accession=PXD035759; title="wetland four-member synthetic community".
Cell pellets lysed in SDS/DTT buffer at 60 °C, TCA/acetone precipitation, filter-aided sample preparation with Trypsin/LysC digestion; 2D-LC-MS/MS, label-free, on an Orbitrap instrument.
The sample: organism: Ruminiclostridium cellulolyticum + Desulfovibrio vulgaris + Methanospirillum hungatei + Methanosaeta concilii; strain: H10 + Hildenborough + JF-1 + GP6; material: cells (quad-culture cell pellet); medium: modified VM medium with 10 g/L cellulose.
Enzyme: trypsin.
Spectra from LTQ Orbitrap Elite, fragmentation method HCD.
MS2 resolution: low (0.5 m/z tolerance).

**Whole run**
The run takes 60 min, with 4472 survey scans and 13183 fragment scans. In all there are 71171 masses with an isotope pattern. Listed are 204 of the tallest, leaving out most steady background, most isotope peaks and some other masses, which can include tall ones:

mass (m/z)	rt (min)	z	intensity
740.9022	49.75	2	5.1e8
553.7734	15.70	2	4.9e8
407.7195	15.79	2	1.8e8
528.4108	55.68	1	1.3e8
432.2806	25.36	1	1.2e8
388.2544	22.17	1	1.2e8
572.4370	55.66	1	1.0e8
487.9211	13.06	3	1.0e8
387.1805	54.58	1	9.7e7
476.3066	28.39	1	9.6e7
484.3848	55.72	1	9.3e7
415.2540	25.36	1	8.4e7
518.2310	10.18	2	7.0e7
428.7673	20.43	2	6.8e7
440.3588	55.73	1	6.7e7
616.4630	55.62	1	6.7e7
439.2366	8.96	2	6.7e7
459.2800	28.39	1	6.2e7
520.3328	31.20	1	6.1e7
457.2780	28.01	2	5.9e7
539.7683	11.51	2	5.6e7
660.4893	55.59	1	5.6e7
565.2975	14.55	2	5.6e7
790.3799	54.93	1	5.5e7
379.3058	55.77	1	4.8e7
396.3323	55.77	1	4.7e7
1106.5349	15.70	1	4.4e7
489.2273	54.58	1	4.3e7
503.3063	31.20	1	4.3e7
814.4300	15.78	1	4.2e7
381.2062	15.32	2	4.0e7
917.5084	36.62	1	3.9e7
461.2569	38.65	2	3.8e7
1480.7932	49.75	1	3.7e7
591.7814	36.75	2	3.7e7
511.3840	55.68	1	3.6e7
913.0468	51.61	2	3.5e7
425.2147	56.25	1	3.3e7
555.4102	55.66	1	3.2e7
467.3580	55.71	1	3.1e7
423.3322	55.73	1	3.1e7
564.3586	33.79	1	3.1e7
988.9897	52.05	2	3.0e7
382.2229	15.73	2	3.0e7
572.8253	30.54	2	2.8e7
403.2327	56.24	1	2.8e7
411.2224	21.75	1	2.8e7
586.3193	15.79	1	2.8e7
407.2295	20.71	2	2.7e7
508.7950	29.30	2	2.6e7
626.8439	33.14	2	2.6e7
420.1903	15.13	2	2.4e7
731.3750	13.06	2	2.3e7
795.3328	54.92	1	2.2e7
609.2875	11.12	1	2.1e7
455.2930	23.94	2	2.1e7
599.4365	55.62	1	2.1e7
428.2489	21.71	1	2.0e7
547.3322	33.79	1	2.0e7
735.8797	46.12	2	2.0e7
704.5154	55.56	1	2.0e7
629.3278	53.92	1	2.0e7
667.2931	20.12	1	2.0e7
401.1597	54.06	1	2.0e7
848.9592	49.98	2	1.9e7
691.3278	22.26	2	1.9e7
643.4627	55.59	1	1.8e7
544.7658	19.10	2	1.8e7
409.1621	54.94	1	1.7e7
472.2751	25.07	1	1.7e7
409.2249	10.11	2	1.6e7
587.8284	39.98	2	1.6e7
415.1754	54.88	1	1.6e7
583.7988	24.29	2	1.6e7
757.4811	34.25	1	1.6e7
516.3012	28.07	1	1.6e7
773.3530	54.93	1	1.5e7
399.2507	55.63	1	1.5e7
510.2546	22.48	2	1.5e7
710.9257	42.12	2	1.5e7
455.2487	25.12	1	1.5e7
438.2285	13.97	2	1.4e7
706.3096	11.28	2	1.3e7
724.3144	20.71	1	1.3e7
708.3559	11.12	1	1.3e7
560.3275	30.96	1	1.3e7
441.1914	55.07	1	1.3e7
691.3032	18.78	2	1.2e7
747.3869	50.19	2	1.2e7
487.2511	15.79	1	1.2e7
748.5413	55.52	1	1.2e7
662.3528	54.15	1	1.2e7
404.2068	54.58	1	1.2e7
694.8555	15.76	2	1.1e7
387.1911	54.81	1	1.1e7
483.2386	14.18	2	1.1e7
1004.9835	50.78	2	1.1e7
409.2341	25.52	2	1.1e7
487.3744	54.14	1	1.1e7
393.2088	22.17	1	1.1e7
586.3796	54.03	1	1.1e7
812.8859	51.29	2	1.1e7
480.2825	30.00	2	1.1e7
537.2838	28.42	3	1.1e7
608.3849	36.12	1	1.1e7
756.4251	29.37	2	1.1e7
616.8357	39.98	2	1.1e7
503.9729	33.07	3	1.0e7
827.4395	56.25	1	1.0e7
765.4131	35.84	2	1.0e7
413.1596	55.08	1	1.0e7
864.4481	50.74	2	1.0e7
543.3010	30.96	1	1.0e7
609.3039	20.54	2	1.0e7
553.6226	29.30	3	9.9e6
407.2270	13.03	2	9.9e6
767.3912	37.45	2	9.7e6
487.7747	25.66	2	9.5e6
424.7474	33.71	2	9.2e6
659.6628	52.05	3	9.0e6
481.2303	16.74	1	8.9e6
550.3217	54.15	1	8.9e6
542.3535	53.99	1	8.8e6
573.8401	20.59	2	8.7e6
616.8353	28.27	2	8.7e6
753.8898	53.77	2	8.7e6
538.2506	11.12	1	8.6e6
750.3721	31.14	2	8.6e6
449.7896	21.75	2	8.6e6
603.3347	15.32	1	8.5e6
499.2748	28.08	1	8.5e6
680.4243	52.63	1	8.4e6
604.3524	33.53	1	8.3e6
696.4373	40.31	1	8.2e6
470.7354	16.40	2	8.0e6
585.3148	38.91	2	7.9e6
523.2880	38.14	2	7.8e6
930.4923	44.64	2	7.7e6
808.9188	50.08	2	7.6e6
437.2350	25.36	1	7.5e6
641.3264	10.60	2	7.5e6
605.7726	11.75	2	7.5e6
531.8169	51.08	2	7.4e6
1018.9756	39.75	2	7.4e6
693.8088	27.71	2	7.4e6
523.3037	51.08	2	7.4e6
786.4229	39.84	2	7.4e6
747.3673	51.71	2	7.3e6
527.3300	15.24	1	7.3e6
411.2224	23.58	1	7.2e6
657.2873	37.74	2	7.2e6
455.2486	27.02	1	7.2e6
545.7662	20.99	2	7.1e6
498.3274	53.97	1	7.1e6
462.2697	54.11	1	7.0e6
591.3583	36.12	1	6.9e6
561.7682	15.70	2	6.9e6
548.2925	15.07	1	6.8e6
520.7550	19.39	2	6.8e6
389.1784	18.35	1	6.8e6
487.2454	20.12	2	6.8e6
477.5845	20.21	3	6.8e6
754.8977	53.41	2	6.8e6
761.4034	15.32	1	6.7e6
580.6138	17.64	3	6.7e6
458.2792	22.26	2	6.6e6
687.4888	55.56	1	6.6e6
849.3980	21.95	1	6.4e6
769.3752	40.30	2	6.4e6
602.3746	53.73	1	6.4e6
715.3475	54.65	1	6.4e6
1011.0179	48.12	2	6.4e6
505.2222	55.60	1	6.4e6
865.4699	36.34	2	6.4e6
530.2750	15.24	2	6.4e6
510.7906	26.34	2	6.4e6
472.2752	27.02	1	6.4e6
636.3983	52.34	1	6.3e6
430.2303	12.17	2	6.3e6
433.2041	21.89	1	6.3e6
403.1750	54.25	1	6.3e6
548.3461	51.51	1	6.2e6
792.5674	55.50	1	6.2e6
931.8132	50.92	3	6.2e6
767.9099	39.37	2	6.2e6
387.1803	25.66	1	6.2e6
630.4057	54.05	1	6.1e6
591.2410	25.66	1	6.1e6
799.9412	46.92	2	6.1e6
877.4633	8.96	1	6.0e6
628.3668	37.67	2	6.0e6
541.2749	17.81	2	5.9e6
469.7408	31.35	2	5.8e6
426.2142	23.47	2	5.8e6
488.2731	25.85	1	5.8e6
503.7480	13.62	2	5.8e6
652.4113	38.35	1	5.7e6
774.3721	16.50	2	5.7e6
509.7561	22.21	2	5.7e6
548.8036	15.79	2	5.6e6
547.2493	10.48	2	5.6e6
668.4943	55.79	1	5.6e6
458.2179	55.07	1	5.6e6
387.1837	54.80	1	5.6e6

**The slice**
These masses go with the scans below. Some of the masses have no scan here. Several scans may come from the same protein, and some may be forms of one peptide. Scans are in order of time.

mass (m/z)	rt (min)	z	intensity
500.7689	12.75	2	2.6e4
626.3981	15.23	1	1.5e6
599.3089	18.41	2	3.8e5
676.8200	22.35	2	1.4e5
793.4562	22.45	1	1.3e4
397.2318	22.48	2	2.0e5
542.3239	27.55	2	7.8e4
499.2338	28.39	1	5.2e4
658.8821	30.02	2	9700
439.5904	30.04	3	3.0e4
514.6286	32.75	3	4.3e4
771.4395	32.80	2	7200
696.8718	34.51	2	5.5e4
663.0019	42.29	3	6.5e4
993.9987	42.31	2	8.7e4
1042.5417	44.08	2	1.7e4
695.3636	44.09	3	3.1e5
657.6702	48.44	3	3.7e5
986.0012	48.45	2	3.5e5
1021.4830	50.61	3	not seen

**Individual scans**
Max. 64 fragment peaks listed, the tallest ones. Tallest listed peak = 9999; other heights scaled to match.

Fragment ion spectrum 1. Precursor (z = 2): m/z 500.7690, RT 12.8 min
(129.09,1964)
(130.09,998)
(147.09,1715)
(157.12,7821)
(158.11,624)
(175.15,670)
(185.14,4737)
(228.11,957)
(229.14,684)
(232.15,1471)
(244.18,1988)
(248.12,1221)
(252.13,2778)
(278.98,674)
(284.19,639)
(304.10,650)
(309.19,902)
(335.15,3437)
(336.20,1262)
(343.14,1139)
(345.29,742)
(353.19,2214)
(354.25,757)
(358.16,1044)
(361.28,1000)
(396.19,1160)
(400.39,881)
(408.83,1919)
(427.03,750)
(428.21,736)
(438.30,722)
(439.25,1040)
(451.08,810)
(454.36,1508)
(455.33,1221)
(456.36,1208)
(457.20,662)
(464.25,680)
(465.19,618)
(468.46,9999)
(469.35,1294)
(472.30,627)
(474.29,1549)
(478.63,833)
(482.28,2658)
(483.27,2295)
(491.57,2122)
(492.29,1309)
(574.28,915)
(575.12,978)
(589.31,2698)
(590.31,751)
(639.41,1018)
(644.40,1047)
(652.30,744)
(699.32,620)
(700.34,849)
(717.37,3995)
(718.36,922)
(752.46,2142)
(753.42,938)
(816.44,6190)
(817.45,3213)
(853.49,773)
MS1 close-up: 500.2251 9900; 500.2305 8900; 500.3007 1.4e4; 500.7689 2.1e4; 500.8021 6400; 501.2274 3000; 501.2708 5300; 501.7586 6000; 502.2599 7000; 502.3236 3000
Peak identities:
m/z 129.09: y1-H2O
m/z 147.09: y1
m/z 157.12: a2
m/z 185.14: b2
m/z 244.18: y2
m/z 284.19: b3
m/z 345.29: y3
m/z 408.83: y7(2+)
m/z 474.29: y4
m/z 589.31: y5
m/z 590.31: y5 M+1
m/z 639.41: b6-NH3
m/z 699.32: y6-H2O
m/z 700.34: y6-NH3
m/z 717.37: y6
m/z 718.36: y6 M+1
m/z 816.44: y7
m/z 817.45: y7 M+1
First choice: AIVQDQ(deam)TPK
Confidence in the match: 0.95

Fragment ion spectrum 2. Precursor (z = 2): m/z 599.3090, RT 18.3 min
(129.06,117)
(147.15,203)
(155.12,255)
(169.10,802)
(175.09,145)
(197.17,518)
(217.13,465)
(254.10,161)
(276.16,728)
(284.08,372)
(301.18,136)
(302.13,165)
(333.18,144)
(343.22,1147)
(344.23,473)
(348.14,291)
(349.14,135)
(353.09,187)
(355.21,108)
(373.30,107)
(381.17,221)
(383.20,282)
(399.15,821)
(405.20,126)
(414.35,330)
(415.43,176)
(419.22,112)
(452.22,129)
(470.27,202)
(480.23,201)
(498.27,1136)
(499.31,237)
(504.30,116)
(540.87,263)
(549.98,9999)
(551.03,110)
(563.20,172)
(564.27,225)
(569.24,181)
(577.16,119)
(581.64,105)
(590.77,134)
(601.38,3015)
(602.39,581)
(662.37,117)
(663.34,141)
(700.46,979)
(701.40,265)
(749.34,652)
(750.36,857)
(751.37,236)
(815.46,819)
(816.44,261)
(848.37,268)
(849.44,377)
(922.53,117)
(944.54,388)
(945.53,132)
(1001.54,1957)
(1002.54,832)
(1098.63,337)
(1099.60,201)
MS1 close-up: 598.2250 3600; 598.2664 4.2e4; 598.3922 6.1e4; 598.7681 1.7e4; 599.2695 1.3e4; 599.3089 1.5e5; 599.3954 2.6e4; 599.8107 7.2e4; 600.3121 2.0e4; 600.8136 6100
Peak identities:
m/z 169.10: a2
m/z 197.17: b2
m/z 276.16: y2
m/z 383.20: b4
m/z 470.27: a5
m/z 480.23: b5-H2O
m/z 498.27: b5
m/z 499.31: b5 M+1
m/z 504.30: y4
m/z 540.87: y10-H2O(2+)
m/z 549.98: y10(2+)
m/z 601.38: y5
m/z 602.39: y5 M+1
m/z 700.46: y6
m/z 701.40: y6 M+1
m/z 815.46: y7
m/z 816.44: y7 M+1
m/z 922.53: b9
m/z 944.54: y8
m/z 945.53: y8 M+1
m/z 1001.54: y9
m/z 1002.54: y9 M+1
m/z 1098.63: y10
m/z 1099.60: y10 M+1
First choice: VPGEDVPVETR
Confidence in the match: 0.99

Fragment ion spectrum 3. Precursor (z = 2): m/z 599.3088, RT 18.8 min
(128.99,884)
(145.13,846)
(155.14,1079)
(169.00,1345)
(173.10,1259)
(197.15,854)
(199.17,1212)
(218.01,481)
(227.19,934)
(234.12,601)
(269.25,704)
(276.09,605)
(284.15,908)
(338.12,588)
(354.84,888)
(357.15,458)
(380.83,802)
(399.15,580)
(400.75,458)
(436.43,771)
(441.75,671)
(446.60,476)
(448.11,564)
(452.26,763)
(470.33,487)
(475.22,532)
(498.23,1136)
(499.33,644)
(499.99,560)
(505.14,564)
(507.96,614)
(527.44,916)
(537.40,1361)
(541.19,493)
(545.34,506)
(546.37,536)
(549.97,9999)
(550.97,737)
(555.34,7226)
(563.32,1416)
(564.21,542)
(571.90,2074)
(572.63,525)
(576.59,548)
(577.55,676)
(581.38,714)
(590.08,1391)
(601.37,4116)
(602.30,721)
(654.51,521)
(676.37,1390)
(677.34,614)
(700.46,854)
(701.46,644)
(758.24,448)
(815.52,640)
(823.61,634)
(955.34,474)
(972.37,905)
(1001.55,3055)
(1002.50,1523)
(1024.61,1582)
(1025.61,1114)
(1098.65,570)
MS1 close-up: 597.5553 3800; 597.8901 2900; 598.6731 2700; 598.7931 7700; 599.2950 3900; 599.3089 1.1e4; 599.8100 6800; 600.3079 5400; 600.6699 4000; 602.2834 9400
Same precursor as scan 2 and at about the same time. Shared peaks include that scan's b5, y2, y5, y6, y7, y9, y10 and y10(2+).
Peak identities:
m/z 197.15: b2
m/z 276.09: y2
m/z 470.33: a5
m/z 498.23: b5
m/z 549.97: y10(2+)
m/z 601.37: y5
m/z 602.30: y5 M+1
m/z 676.37: b7-H2O
m/z 677.34: b7-H2O M+1
m/z 700.46: y6
m/z 815.52: y7
m/z 1001.55: y9
m/z 1002.50: y9 M+1
m/z 1098.65: y10
First choice: VPGEDVPVETR
Confidence in the match: 0.99

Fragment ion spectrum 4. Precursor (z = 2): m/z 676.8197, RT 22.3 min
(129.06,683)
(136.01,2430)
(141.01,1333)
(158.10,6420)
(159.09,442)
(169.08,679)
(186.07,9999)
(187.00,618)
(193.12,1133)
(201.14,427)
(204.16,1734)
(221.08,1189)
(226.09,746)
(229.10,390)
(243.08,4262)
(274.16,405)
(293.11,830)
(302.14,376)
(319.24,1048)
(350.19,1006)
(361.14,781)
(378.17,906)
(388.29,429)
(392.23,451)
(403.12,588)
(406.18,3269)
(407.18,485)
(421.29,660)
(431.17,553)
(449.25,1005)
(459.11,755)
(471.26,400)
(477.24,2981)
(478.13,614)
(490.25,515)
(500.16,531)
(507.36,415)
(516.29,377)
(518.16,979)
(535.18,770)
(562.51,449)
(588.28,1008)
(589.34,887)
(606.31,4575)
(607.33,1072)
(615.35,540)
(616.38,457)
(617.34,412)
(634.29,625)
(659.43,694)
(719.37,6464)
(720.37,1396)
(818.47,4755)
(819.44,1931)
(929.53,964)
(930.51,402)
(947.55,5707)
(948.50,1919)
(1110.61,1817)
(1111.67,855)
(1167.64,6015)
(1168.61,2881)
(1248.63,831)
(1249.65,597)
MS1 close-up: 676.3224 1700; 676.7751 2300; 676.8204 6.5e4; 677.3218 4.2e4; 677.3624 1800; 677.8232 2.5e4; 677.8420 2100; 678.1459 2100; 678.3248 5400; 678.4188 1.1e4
Peak identities:
m/z 129.06: y1-H2O
m/z 136.01: immonium Y
m/z 158.10: a2
m/z 169.08: b2-NH3
m/z 186.07: b2
m/z 204.16: y2
m/z 226.09: b3-NH3
m/z 243.08: b3
m/z 302.14: y3-NH3
m/z 319.24: y3
m/z 378.17: a4
m/z 406.18: y4 or b4
m/z 477.24: y5
m/z 478.13: y5 M+1
m/z 507.36: a5
m/z 518.16: b5-NH3
m/z 535.18: b5
m/z 588.28: y6-H2O
m/z 606.31: y6
m/z 607.33: y6 M+1
m/z 634.29: b6
m/z 719.37: y7
m/z 720.37: y7 M+1
m/z 818.47: y8
m/z 819.44: y8 M+1
m/z 929.53: y9-H2O or b9-H2O
m/z 947.55: y9
m/z 948.50: y9 M+1
m/z 1110.61: y10
m/z 1111.67: y10 M+1
m/z 1167.64: y11
m/z 1168.61: y11 M+1
First choice: NAGYEVIEASDGK
Confidence in the match: 0.99

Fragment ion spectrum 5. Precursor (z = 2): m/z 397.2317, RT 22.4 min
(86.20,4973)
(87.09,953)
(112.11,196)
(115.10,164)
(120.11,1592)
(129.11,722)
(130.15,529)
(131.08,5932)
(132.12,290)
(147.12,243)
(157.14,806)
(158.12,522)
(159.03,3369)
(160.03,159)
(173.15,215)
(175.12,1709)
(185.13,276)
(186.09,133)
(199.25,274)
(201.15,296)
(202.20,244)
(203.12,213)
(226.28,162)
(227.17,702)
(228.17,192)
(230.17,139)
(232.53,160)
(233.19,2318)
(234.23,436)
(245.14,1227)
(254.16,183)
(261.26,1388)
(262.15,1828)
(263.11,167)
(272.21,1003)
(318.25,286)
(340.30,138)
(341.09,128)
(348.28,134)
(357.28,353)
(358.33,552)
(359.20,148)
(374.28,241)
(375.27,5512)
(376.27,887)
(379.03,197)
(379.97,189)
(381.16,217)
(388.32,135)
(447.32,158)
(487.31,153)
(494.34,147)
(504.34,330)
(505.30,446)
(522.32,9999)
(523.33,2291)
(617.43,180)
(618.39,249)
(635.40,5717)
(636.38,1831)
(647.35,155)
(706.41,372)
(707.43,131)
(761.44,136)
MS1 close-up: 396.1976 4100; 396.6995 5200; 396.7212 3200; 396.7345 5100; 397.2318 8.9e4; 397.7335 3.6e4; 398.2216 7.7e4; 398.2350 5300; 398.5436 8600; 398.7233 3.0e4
Peak identities:
m/z 86.20: immonium L/I
m/z 120.11: immonium F
m/z 131.08: a2
m/z 157.14: y1-H2O
m/z 159.03: b2
m/z 175.12: y1
m/z 245.14: y2-NH3
m/z 262.15: y2
m/z 272.21: b3
m/z 318.25: y5(2+)
m/z 357.28: y3-H2O
m/z 375.27: y3
m/z 376.27: y3 M+1
m/z 505.30: y4-NH3
m/z 522.32: y4
m/z 523.33: y4 M+1
m/z 618.39: y5-NH3
m/z 635.40: y5
m/z 636.38: y5 M+1
m/z 706.41: y6
m/z 707.43: y6 M+1
First choice: SALFISR
Confidence in the match: 0.98

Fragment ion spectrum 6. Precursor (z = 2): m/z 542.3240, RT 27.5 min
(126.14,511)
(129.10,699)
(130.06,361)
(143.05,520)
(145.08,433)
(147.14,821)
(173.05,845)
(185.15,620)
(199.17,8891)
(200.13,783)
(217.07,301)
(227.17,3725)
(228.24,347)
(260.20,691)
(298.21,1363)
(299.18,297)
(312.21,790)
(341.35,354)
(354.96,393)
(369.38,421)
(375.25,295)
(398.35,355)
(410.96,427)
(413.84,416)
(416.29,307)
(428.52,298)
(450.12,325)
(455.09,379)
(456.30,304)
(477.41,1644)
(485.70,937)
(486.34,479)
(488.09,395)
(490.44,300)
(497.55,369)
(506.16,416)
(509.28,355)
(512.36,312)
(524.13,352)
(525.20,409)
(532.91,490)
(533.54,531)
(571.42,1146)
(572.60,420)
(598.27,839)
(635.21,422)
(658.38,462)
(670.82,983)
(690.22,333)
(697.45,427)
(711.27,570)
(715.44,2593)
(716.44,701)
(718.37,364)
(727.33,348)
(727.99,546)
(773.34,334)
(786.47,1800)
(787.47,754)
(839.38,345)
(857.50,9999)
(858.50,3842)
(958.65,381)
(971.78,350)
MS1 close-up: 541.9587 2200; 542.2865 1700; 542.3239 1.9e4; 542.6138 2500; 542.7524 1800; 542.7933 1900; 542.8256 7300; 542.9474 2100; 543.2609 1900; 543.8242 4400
Peak identities:
m/z 129.10: y1-H2O
m/z 147.14: y1
m/z 199.17: a2
m/z 227.17: b2
m/z 260.20: y2
m/z 298.21: b3
m/z 341.35: a4
m/z 369.38: b4
m/z 375.25: y3
m/z 398.35: a5
m/z 485.70: y10(2+)
m/z 571.42: y5
m/z 572.60: y5 M+1
m/z 658.38: y6
m/z 697.45: y7-H2O
m/z 715.44: y7
m/z 716.44: y7 M+1
m/z 786.47: y8
m/z 787.47: y8 M+1
m/z 857.50: y9
m/z 858.50: y9 M+1
First choice: LIAAGSPVDLK
Confidence in the match: 0.99

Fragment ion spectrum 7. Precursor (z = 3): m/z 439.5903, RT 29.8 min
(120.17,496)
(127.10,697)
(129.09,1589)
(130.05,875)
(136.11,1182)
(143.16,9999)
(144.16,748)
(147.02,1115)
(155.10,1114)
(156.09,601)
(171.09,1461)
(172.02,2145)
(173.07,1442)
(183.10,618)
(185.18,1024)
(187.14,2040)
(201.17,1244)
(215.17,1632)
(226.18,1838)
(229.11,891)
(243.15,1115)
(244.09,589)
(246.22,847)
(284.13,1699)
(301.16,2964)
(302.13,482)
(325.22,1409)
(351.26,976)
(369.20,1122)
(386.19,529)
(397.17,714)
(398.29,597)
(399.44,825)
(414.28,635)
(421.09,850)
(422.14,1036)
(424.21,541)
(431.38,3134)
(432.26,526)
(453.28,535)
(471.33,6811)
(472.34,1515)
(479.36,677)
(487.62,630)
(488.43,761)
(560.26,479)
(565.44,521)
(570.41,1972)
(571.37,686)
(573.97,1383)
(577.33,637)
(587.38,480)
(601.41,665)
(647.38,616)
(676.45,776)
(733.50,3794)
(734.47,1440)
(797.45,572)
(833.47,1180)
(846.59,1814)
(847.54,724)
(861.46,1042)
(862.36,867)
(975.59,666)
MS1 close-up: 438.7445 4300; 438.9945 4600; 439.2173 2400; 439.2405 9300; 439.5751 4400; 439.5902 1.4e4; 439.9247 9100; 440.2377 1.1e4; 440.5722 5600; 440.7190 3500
Peak identities:
m/z 129.09: y1-H2O
m/z 136.11: immonium Y
m/z 143.16: a2
m/z 147.02: y1
m/z 171.09: b2
m/z 246.22: y2
m/z 325.22: b4-NH3
m/z 471.33: y4
m/z 479.36: y8-H2O(2+)
m/z 488.43: y8(2+)
m/z 570.41: y5
m/z 571.37: y5 M+1
m/z 573.97: y10(2+)
m/z 733.50: y6
m/z 734.47: y6 M+1
m/z 846.59: y7
m/z 847.54: y7 M+1
m/z 975.59: y8
First choice: GIGNELYVPKVK
Confidence in the match: 0.99

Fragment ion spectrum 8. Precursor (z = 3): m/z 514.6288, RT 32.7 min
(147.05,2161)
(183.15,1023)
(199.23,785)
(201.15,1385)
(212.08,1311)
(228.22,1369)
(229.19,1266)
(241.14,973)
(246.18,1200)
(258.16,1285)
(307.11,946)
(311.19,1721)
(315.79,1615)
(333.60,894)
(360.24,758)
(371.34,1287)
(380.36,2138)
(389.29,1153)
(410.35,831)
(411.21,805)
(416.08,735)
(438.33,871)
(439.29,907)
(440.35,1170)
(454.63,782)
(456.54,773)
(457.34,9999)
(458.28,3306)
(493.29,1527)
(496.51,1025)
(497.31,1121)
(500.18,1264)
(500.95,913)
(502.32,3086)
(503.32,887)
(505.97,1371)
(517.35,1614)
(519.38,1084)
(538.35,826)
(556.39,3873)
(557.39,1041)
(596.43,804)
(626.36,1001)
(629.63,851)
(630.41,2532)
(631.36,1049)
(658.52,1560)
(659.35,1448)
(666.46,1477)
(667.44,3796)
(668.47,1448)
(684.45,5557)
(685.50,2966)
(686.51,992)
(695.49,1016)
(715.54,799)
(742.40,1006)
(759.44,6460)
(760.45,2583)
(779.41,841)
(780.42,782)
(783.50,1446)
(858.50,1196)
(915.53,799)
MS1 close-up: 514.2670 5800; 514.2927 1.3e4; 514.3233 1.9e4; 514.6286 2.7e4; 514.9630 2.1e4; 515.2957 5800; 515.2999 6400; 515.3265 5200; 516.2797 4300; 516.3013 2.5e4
Peak identities:
m/z 147.05: y1
m/z 228.22: y2-H2O
m/z 246.18: y2
m/z 258.16: b2-H2O
m/z 315.79: b5(2+)
m/z 360.24: y3
m/z 371.34: b6-H2O(2+) or b3-H2O
m/z 380.36: b6(2+)
m/z 389.29: b3
m/z 439.29: y4-H2O
m/z 457.34: y4
m/z 458.28: y4 M+1
m/z 502.32: b4
m/z 503.32: b4 M+1
m/z 538.35: y5-H2O
m/z 556.39: y5
m/z 557.39: y5 M+1
m/z 630.41: b5
m/z 631.36: b5 M+1
m/z 667.44: y6-NH3
m/z 668.47: y6-NH3 M+1
m/z 684.45: y6
m/z 685.50: y6 M+1
m/z 759.44: b6
m/z 760.45: b6 M+1
m/z 783.50: y7
m/z 858.50: b7
First choice: KM(ox)LLQEVQVPNVK
Confidence in the match: 0.99

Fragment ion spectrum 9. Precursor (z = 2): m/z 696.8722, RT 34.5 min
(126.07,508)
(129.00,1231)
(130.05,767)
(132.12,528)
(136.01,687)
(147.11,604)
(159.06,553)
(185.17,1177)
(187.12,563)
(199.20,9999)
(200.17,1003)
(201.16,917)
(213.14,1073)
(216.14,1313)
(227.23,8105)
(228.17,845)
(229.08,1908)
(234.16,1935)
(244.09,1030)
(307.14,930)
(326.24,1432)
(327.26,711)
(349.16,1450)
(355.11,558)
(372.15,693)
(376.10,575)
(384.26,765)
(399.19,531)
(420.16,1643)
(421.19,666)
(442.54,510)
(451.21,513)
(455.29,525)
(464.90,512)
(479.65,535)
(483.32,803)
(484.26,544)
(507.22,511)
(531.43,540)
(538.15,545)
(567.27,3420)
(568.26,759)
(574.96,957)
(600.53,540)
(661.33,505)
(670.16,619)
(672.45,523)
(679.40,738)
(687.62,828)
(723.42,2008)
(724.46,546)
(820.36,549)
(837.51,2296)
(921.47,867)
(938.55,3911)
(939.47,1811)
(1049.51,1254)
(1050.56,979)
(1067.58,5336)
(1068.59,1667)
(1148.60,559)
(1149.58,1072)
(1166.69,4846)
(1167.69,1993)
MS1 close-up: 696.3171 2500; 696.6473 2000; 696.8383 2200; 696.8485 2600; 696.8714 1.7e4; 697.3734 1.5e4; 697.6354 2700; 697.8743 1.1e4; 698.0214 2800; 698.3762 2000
Peak identities:
m/z 147.11: y1
m/z 199.20: a2
m/z 216.14: y2-H2O
m/z 227.23: b2
m/z 234.16: y2
m/z 326.24: b3
m/z 349.16: y3
m/z 420.16: y4
m/z 455.29: b4
m/z 567.27: y5
m/z 568.26: y5 M+1
m/z 574.96: y11-H2O(2+)
m/z 723.42: y7
m/z 724.46: y7 M+1
m/z 820.36: y8-NH3
m/z 837.51: y8
m/z 921.47: y9-NH3
m/z 938.55: y9
m/z 939.47: y9 M+1
m/z 1049.51: y10-H2O
m/z 1067.58: y10
m/z 1068.59: y10 M+1
m/z 1148.60: y11-H2O
m/z 1149.58: y11-NH3
m/z 1166.69: y11
m/z 1167.69: y11 M+1
First choice: LLVETNGVFADSK
Confidence in the match: 0.99

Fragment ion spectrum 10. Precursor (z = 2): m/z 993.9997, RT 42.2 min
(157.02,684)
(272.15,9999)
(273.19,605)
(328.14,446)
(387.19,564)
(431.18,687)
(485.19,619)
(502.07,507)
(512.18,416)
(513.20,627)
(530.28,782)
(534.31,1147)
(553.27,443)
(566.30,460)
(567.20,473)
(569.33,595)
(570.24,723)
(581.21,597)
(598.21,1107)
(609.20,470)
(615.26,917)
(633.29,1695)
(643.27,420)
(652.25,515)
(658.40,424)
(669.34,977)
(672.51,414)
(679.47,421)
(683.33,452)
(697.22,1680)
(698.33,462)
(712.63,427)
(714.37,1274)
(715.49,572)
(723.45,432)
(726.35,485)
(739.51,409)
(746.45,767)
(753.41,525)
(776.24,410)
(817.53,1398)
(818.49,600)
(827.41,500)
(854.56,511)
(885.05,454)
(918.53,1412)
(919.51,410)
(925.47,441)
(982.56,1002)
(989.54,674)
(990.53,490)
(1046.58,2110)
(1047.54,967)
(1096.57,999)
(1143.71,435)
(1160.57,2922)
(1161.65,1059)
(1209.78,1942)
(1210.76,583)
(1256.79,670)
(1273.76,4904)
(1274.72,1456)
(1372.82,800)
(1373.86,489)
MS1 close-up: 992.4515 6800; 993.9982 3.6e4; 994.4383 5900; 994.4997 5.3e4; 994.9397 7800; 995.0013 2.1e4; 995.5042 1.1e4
Peak identities:
m/z 272.15: y2 or b3
m/z 534.31: y4
m/z 598.21: b6-NH3
m/z 615.26: b6
m/z 633.29: y5
m/z 697.22: b7-NH3
m/z 698.33: b7-NH3 M+1
m/z 714.37: b7
m/z 715.49: b7 M+1
m/z 746.45: y6
m/z 817.53: y7
m/z 818.49: y7 M+1
m/z 827.41: b8
m/z 918.53: y8
m/z 919.51: y8 M+1
m/z 989.54: y9
m/z 990.53: y9 M+1
m/z 1046.58: y10
m/z 1047.54: y10 M+1
m/z 1143.71: y11-NH3
m/z 1160.57: y11
m/z 1161.65: y11 M+1
m/z 1256.79: y12-NH3
m/z 1273.76: y12
m/z 1274.72: y12 M+1
m/z 1372.82: y13
m/z 1373.86: y13 M+1
First choice: AISDNNVLNGATAIVM(ox)DPR
Confidence in the match: 0.99

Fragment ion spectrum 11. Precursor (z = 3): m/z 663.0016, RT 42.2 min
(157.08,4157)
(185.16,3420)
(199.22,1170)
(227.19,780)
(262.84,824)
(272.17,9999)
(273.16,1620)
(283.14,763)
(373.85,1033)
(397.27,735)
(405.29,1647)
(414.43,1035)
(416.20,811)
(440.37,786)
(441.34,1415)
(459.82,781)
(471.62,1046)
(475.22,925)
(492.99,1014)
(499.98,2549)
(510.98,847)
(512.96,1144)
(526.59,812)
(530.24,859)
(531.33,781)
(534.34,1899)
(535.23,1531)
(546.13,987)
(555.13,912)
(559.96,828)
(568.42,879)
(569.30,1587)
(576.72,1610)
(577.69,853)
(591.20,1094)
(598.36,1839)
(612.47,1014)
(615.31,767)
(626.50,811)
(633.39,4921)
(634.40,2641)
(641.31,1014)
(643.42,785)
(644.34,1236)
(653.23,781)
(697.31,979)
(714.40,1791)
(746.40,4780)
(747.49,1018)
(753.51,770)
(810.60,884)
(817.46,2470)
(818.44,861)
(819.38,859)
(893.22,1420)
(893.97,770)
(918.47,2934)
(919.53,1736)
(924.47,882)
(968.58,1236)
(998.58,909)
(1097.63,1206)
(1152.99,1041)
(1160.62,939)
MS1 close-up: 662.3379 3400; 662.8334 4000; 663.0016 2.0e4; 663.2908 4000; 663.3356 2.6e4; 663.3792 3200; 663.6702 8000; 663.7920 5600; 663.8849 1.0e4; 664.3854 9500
Same neutral mass as scan 10, at another charge and at about the same time. The peaks in common include scan 10's b7, y4, y5, y6, y7, y8 and y11.
Peak identities:
m/z 157.08: a2 or y1-H2O
m/z 185.16: b2
m/z 272.17: y2 or b3
m/z 373.85: y6(2+)
m/z 459.82: y8(2+)
m/z 471.62: b9(2+)
m/z 499.98: b10(2+)
m/z 534.34: y4
m/z 612.47: b13-H2O(2+)
m/z 633.39: y5
m/z 634.40: y5 M+1
m/z 697.31: b7-NH3
m/z 714.40: b7
m/z 746.40: y6
m/z 747.49: y6 M+1
m/z 817.46: y7
m/z 818.44: y7 M+1
m/z 918.47: y8
m/z 919.53: y8 M+1
m/z 998.58: b10
m/z 1160.62: y11
First choice: AISDNNVLNGATAIVM(ox)DPR
Confidence in the match: 0.99

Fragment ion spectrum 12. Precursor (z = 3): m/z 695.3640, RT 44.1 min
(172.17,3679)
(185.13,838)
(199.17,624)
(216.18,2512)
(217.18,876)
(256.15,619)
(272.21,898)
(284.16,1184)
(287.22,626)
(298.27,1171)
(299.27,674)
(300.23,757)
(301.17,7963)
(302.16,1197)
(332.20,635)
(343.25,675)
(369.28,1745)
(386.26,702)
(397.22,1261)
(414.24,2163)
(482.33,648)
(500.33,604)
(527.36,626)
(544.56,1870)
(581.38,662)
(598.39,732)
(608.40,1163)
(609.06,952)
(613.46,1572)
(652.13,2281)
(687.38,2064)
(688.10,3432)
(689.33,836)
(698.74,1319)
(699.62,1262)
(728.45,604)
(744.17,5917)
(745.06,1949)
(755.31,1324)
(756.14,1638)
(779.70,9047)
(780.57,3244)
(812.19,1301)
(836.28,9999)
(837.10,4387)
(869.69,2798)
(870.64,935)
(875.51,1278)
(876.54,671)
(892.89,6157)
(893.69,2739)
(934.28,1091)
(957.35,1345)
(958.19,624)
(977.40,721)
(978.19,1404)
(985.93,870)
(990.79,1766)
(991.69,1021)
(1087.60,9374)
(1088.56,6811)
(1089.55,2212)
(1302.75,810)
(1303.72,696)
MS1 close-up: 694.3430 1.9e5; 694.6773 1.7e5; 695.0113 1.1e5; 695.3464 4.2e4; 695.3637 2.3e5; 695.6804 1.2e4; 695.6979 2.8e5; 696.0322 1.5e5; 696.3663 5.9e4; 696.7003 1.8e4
Peak identities:
m/z 172.17: b2
m/z 272.21: y2
m/z 284.16: b3-NH3
m/z 301.17: b3
m/z 369.28: y3-NH3
m/z 386.26: y3
m/z 397.22: b4-NH3
m/z 414.24: b4
m/z 482.33: y4-H2O
m/z 500.33: y4
m/z 527.36: b5
m/z 544.56: y9(2+)
m/z 581.38: b6-NH3
m/z 598.39: b6
m/z 608.40: y10(2+)
m/z 613.46: y5
m/z 652.13: y11(2+)
m/z 687.38: y12(2+)
m/z 728.45: y6
m/z 744.17: y13(2+)
m/z 779.70: y14(2+)
m/z 836.28: y15(2+)
m/z 869.69: b9
m/z 870.64: b9 M+1
m/z 875.51: y7
m/z 876.54: y7 M+1
m/z 892.89: y16(2+)
m/z 957.35: y17(2+)
m/z 985.93: y18(2+)
m/z 1087.60: y9
m/z 1088.56: y9 M+1
m/z 1302.75: y11
m/z 1303.72: y11 M+1
First choice: NGEILALASKPDFDLNNPR
Confidence in the match: 0.99

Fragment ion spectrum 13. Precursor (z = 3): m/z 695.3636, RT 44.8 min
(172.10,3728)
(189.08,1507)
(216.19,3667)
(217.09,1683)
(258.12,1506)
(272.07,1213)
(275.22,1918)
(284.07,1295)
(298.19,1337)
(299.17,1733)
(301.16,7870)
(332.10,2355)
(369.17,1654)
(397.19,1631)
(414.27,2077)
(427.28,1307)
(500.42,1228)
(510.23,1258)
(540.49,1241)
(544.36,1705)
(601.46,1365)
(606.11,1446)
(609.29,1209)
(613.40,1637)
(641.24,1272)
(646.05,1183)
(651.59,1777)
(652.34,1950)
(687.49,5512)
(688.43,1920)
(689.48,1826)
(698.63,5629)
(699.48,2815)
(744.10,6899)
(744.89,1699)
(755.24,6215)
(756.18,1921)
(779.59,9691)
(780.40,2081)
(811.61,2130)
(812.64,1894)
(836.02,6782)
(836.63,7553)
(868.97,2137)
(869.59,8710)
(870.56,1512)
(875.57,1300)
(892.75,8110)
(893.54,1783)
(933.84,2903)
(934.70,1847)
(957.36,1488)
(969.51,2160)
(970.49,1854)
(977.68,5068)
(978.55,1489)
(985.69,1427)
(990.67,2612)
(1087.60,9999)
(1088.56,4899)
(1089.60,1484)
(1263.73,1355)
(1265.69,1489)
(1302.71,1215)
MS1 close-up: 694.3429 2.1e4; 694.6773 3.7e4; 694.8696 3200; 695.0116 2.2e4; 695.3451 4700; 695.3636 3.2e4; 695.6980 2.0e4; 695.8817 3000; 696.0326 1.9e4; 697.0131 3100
Same precursor as scan 12. Shared peaks include that scan's y11, y12(2+), y13(2+), y14(2+), y15(2+), y16(2+), y17(2+) and y18(2+).
Peak identities:
m/z 172.10: b2
m/z 301.16: b3
m/z 397.19: b4-NH3
m/z 414.27: b4
m/z 500.42: y4
m/z 544.36: y9(2+)
m/z 613.40: y5
m/z 687.49: y12(2+)
m/z 744.10: y13(2+)
m/z 779.59: y14(2+)
m/z 836.02: y15(2+)
m/z 869.59: b9
m/z 870.56: b9 M+1
m/z 875.57: y7
m/z 892.75: y16(2+)
m/z 957.36: y17(2+)
m/z 985.69: y18(2+)
m/z 990.67: y8
m/z 1087.60: y9
m/z 1088.56: y9 M+1
m/z 1302.71: y11
First choice: NGEILALASKPDFDLNNPR
Confidence in the match: 0.99

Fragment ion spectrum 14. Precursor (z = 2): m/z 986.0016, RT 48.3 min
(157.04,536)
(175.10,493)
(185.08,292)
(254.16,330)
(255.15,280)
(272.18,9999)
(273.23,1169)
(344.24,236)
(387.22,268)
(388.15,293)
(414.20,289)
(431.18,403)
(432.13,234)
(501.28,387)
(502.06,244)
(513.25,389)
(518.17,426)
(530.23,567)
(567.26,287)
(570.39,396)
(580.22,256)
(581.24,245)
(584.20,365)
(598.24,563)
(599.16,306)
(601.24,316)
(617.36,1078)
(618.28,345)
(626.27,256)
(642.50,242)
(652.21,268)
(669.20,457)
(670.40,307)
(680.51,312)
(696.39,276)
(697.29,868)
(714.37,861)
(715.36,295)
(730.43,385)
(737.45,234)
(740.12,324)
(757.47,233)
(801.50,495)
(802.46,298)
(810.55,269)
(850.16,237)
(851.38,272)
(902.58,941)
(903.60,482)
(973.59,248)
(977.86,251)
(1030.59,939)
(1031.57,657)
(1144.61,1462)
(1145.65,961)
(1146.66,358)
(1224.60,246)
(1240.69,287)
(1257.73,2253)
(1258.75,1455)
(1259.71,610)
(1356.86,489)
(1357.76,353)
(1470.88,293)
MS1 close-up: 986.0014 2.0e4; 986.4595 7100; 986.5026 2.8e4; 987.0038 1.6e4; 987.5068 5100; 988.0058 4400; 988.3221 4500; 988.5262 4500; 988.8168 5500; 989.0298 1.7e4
Against scan 11, this peptide measures about 15.99 Da lighter. Recurring here: that scan's b2 and b7. Moved by the same mass: that scan's y4 to 518.17, y5 to 617.36, y6 to 730.43, y7 to 801.50, y8 to 902.58.
Peak identities:
m/z 175.10: y1
m/z 185.08: b2
m/z 272.18: y2 or b3
m/z 518.17: y4
m/z 598.24: b6-NH3
m/z 617.36: y5
m/z 618.28: y5 M+1
m/z 696.39: b7-H2O
m/z 697.29: b7-NH3
m/z 714.37: b7
m/z 715.36: b7 M+1
m/z 730.43: y6
m/z 801.50: y7
m/z 802.46: y7 M+1
m/z 810.55: b8-NH3
m/z 902.58: y8
m/z 903.60: y8 M+1
m/z 973.59: y9
m/z 1030.59: y10
m/z 1031.57: y10 M+1
m/z 1144.61: y11
m/z 1145.65: y11 M+1
m/z 1224.60: b13-NH3
m/z 1240.69: y12-NH3
m/z 1257.73: y12
m/z 1258.75: y12 M+1
m/z 1356.86: y13
m/z 1357.76: y13 M+1
m/z 1470.88: y14
First choice: AISDNNVLNGATAIVMDPR
Confidence in the match: 0.99

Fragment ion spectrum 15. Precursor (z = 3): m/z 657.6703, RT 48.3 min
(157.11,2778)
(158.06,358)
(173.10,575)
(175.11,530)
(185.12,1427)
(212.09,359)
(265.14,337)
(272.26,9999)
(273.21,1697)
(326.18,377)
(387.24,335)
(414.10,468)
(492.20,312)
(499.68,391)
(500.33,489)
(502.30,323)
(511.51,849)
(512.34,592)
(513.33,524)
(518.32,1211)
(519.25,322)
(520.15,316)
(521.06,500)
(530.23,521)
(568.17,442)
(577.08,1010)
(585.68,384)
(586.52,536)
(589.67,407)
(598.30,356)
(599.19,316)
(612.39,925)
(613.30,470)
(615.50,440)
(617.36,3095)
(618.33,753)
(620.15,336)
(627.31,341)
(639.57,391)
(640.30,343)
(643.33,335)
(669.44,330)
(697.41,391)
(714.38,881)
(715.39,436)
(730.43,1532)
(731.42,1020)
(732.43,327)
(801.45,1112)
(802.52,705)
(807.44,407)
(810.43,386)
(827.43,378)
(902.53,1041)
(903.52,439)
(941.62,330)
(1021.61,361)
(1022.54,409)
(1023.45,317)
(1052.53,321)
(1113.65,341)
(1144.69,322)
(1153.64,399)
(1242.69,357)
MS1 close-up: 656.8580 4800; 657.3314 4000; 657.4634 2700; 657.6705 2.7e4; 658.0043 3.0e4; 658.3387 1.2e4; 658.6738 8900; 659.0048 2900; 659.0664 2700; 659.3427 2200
The same neutral mass as scan 14, in a different charge state and at about the same time. The peaks in common include that scan's b7, y1, y4, y5, y6, y7, y8 and y11.
Peak identities:
m/z 157.11: y1-H2O or a2
m/z 175.11: y1
m/z 185.12: b2
m/z 272.26: y2 or b3
m/z 518.32: y4
m/z 519.25: y4 M+1
m/z 577.08: b12-H2O(2+)
m/z 598.30: b6-NH3
m/z 612.39: b13-H2O(2+)
m/z 617.36: y5
m/z 618.33: y5 M+1
m/z 697.41: b7-NH3
m/z 714.38: b7
m/z 715.39: b7 M+1
m/z 730.43: y6
m/z 801.45: y7
m/z 802.52: y7 M+1
m/z 810.43: b8-NH3
m/z 827.43: b8
m/z 902.53: y8
m/z 903.52: y8 M+1
m/z 1052.53: b11-NH3
m/z 1144.69: y11
First choice: AISDNNVLNGATAIVMDPR
Confidence in the match: 0.99

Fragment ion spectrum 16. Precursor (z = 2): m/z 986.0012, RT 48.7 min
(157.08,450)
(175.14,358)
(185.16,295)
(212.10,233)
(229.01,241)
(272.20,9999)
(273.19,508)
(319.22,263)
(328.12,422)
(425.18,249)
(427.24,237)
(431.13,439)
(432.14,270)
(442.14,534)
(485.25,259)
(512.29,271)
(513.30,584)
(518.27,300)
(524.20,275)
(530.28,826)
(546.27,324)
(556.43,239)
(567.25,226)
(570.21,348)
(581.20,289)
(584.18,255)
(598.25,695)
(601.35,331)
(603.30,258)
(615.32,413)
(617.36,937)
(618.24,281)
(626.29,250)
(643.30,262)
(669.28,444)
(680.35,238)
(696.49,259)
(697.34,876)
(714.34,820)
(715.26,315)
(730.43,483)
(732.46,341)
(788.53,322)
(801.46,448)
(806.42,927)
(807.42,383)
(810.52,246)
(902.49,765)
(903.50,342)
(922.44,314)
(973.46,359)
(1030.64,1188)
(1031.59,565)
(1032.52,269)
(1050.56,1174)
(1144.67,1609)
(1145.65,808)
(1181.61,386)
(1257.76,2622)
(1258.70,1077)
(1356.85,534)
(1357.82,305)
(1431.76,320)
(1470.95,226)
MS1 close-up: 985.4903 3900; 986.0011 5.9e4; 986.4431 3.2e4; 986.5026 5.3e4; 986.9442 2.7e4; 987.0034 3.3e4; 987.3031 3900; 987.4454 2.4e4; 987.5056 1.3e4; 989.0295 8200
Same precursor as scan 14 and at about the same time. The peaks in common include scan 14's y7, y8, y9, y10, y11, y12, y13 and y14.
Peak identities:
m/z 175.14: y1
m/z 185.16: b2
m/z 272.20: y2 or b3
m/z 518.27: y4
m/z 598.25: b6-NH3
m/z 615.32: b6
m/z 617.36: y5
m/z 618.24: y5 M+1
m/z 696.49: b7-H2O
m/z 697.34: b7-NH3
m/z 714.34: b7
m/z 715.26: b7 M+1
m/z 730.43: y6
m/z 801.46: y7
m/z 810.52: b8-NH3
m/z 902.49: y8
m/z 903.50: y8 M+1
m/z 973.46: y9
m/z 1030.64: y10
m/z 1031.59: y10 M+1
m/z 1144.67: y11
m/z 1145.65: y11 M+1
m/z 1257.76: y12
m/z 1258.70: y12 M+1
m/z 1356.85: y13
m/z 1357.82: y13 M+1
m/z 1470.95: y14
First choice: AISDNNVLNGATAIVMDPR
Confidence in the match: 0.99

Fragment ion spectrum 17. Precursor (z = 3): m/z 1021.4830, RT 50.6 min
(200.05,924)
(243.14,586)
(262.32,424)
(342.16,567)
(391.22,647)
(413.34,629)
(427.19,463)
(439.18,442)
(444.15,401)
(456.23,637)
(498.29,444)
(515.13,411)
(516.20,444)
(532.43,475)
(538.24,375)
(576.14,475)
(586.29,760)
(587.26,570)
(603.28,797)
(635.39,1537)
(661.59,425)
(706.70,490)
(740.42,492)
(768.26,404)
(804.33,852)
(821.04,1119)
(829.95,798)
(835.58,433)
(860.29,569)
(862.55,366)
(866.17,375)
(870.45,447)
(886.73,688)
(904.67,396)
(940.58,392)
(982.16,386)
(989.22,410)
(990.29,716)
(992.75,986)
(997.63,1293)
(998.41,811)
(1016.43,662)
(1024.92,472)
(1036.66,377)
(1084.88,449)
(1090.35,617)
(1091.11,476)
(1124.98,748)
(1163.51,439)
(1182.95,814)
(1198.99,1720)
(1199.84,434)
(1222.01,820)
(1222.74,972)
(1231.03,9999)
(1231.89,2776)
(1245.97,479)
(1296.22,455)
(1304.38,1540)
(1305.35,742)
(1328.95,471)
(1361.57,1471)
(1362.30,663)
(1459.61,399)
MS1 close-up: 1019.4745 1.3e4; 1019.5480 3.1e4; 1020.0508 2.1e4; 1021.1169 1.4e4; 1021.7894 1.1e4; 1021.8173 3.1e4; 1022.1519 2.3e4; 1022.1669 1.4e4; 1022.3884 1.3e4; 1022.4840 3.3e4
Peak identities:
m/z 342.16: b4
m/z 391.22: y3
m/z 439.18: b5-NH3
m/z 456.23: b5
m/z 538.24: y4
m/z 586.29: b6-NH3
m/z 603.28: b6
m/z 635.39: y5
m/z 821.04: y22(3+)
m/z 997.63: y9
m/z 1222.01: y22-NH3(2+) or y22-H2O(2+)
m/z 1231.03: y22(2+)
m/z 1304.38: y23(2+)
m/z 1361.57: y24(2+)
First choice: AAAQNFPDAEYIDVVNEAM(ox)PGHAPFPFK
Confidence in the match: 0.90

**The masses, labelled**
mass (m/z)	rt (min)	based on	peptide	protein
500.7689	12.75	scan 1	AIVQDQ(deam)TPK	Penicillin-binding protein transpeptidase (B8I6G8)
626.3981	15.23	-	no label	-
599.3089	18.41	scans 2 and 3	VPGEDVPVETR	Beta-xylanase (B8I0L1)
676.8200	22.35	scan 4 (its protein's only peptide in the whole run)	NAGYEVIEASDGK	cheY-1 (rests on one peptide)
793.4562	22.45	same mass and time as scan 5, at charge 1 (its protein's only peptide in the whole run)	SALFISR	Integrase family protein (B8I2L2) (rests on one peptide)
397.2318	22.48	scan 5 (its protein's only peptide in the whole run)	SALFISR	Integrase family protein (B8I2L2) (rests on one peptide)
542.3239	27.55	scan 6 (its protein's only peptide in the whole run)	LIAAGSPVDLK	UvrABC system protein A (B8I5E2) (rests on one peptide)
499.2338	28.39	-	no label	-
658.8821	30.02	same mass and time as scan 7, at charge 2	GIGNELYVPKVK	Xylose isomerase domain protein TIM barrel (B8I6J0)
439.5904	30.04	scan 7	GIGNELYVPKVK	Xylose isomerase domain protein TIM barrel (B8I6J0)
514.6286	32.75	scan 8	KM(ox)LLQEVQVPNVK	Penicillin-binding protein transpeptidase (B8I6G8)
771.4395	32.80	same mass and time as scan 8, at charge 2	KM(ox)LLQEVQVPNVK	Penicillin-binding protein transpeptidase (B8I6G8)
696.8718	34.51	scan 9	LLVETNGVFADSK	Xylose isomerase domain protein TIM barrel (B8I6J0)
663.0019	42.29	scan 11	AISDNNVLNGATAIVM(ox)DPR	Penicillin-binding protein transpeptidase (B8I6G8)
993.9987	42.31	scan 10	AISDNNVLNGATAIVM(ox)DPR	Penicillin-binding protein transpeptidase (B8I6G8)
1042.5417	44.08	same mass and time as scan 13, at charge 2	NGEILALASKPDFDLNNPR	Penicillin-binding protein transpeptidase (B8I6G8)
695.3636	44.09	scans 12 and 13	NGEILALASKPDFDLNNPR	Penicillin-binding protein transpeptidase (B8I6G8)
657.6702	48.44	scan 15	AISDNNVLNGATAIVMDPR	Penicillin-binding protein transpeptidase (B8I6G8)
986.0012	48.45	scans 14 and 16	AISDNNVLNGATAIVMDPR	Penicillin-binding protein transpeptidase (B8I6G8)
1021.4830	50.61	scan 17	AAAQNFPDAEYIDVVNEAM(ox)PGHAPFPFK	Beta-xylanase (B8I0L1)

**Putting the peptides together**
- Scans 1, 8, 10, 11, 12, 13, 14, 15 and 16: 4 peptides of Penicillin-binding protein transpeptidase (Ccel_0478, B8I6G8). These scans cover residues 242-279, 602-614 and 643-651 of its 734 residues.
- Scans 2, 3 and 17: 2 peptides of Beta-xylanase (Ccel_1230, B8I0L1). These scans cover residues 136-163 and 331-341 of its 541 residues.
- Scans 7 and 9: 2 peptides of Xylose isomerase domain protein TIM barrel (Ccel_0500, B8I6J0). These scans cover residues 34-45 and 139-151 of its 266 residues.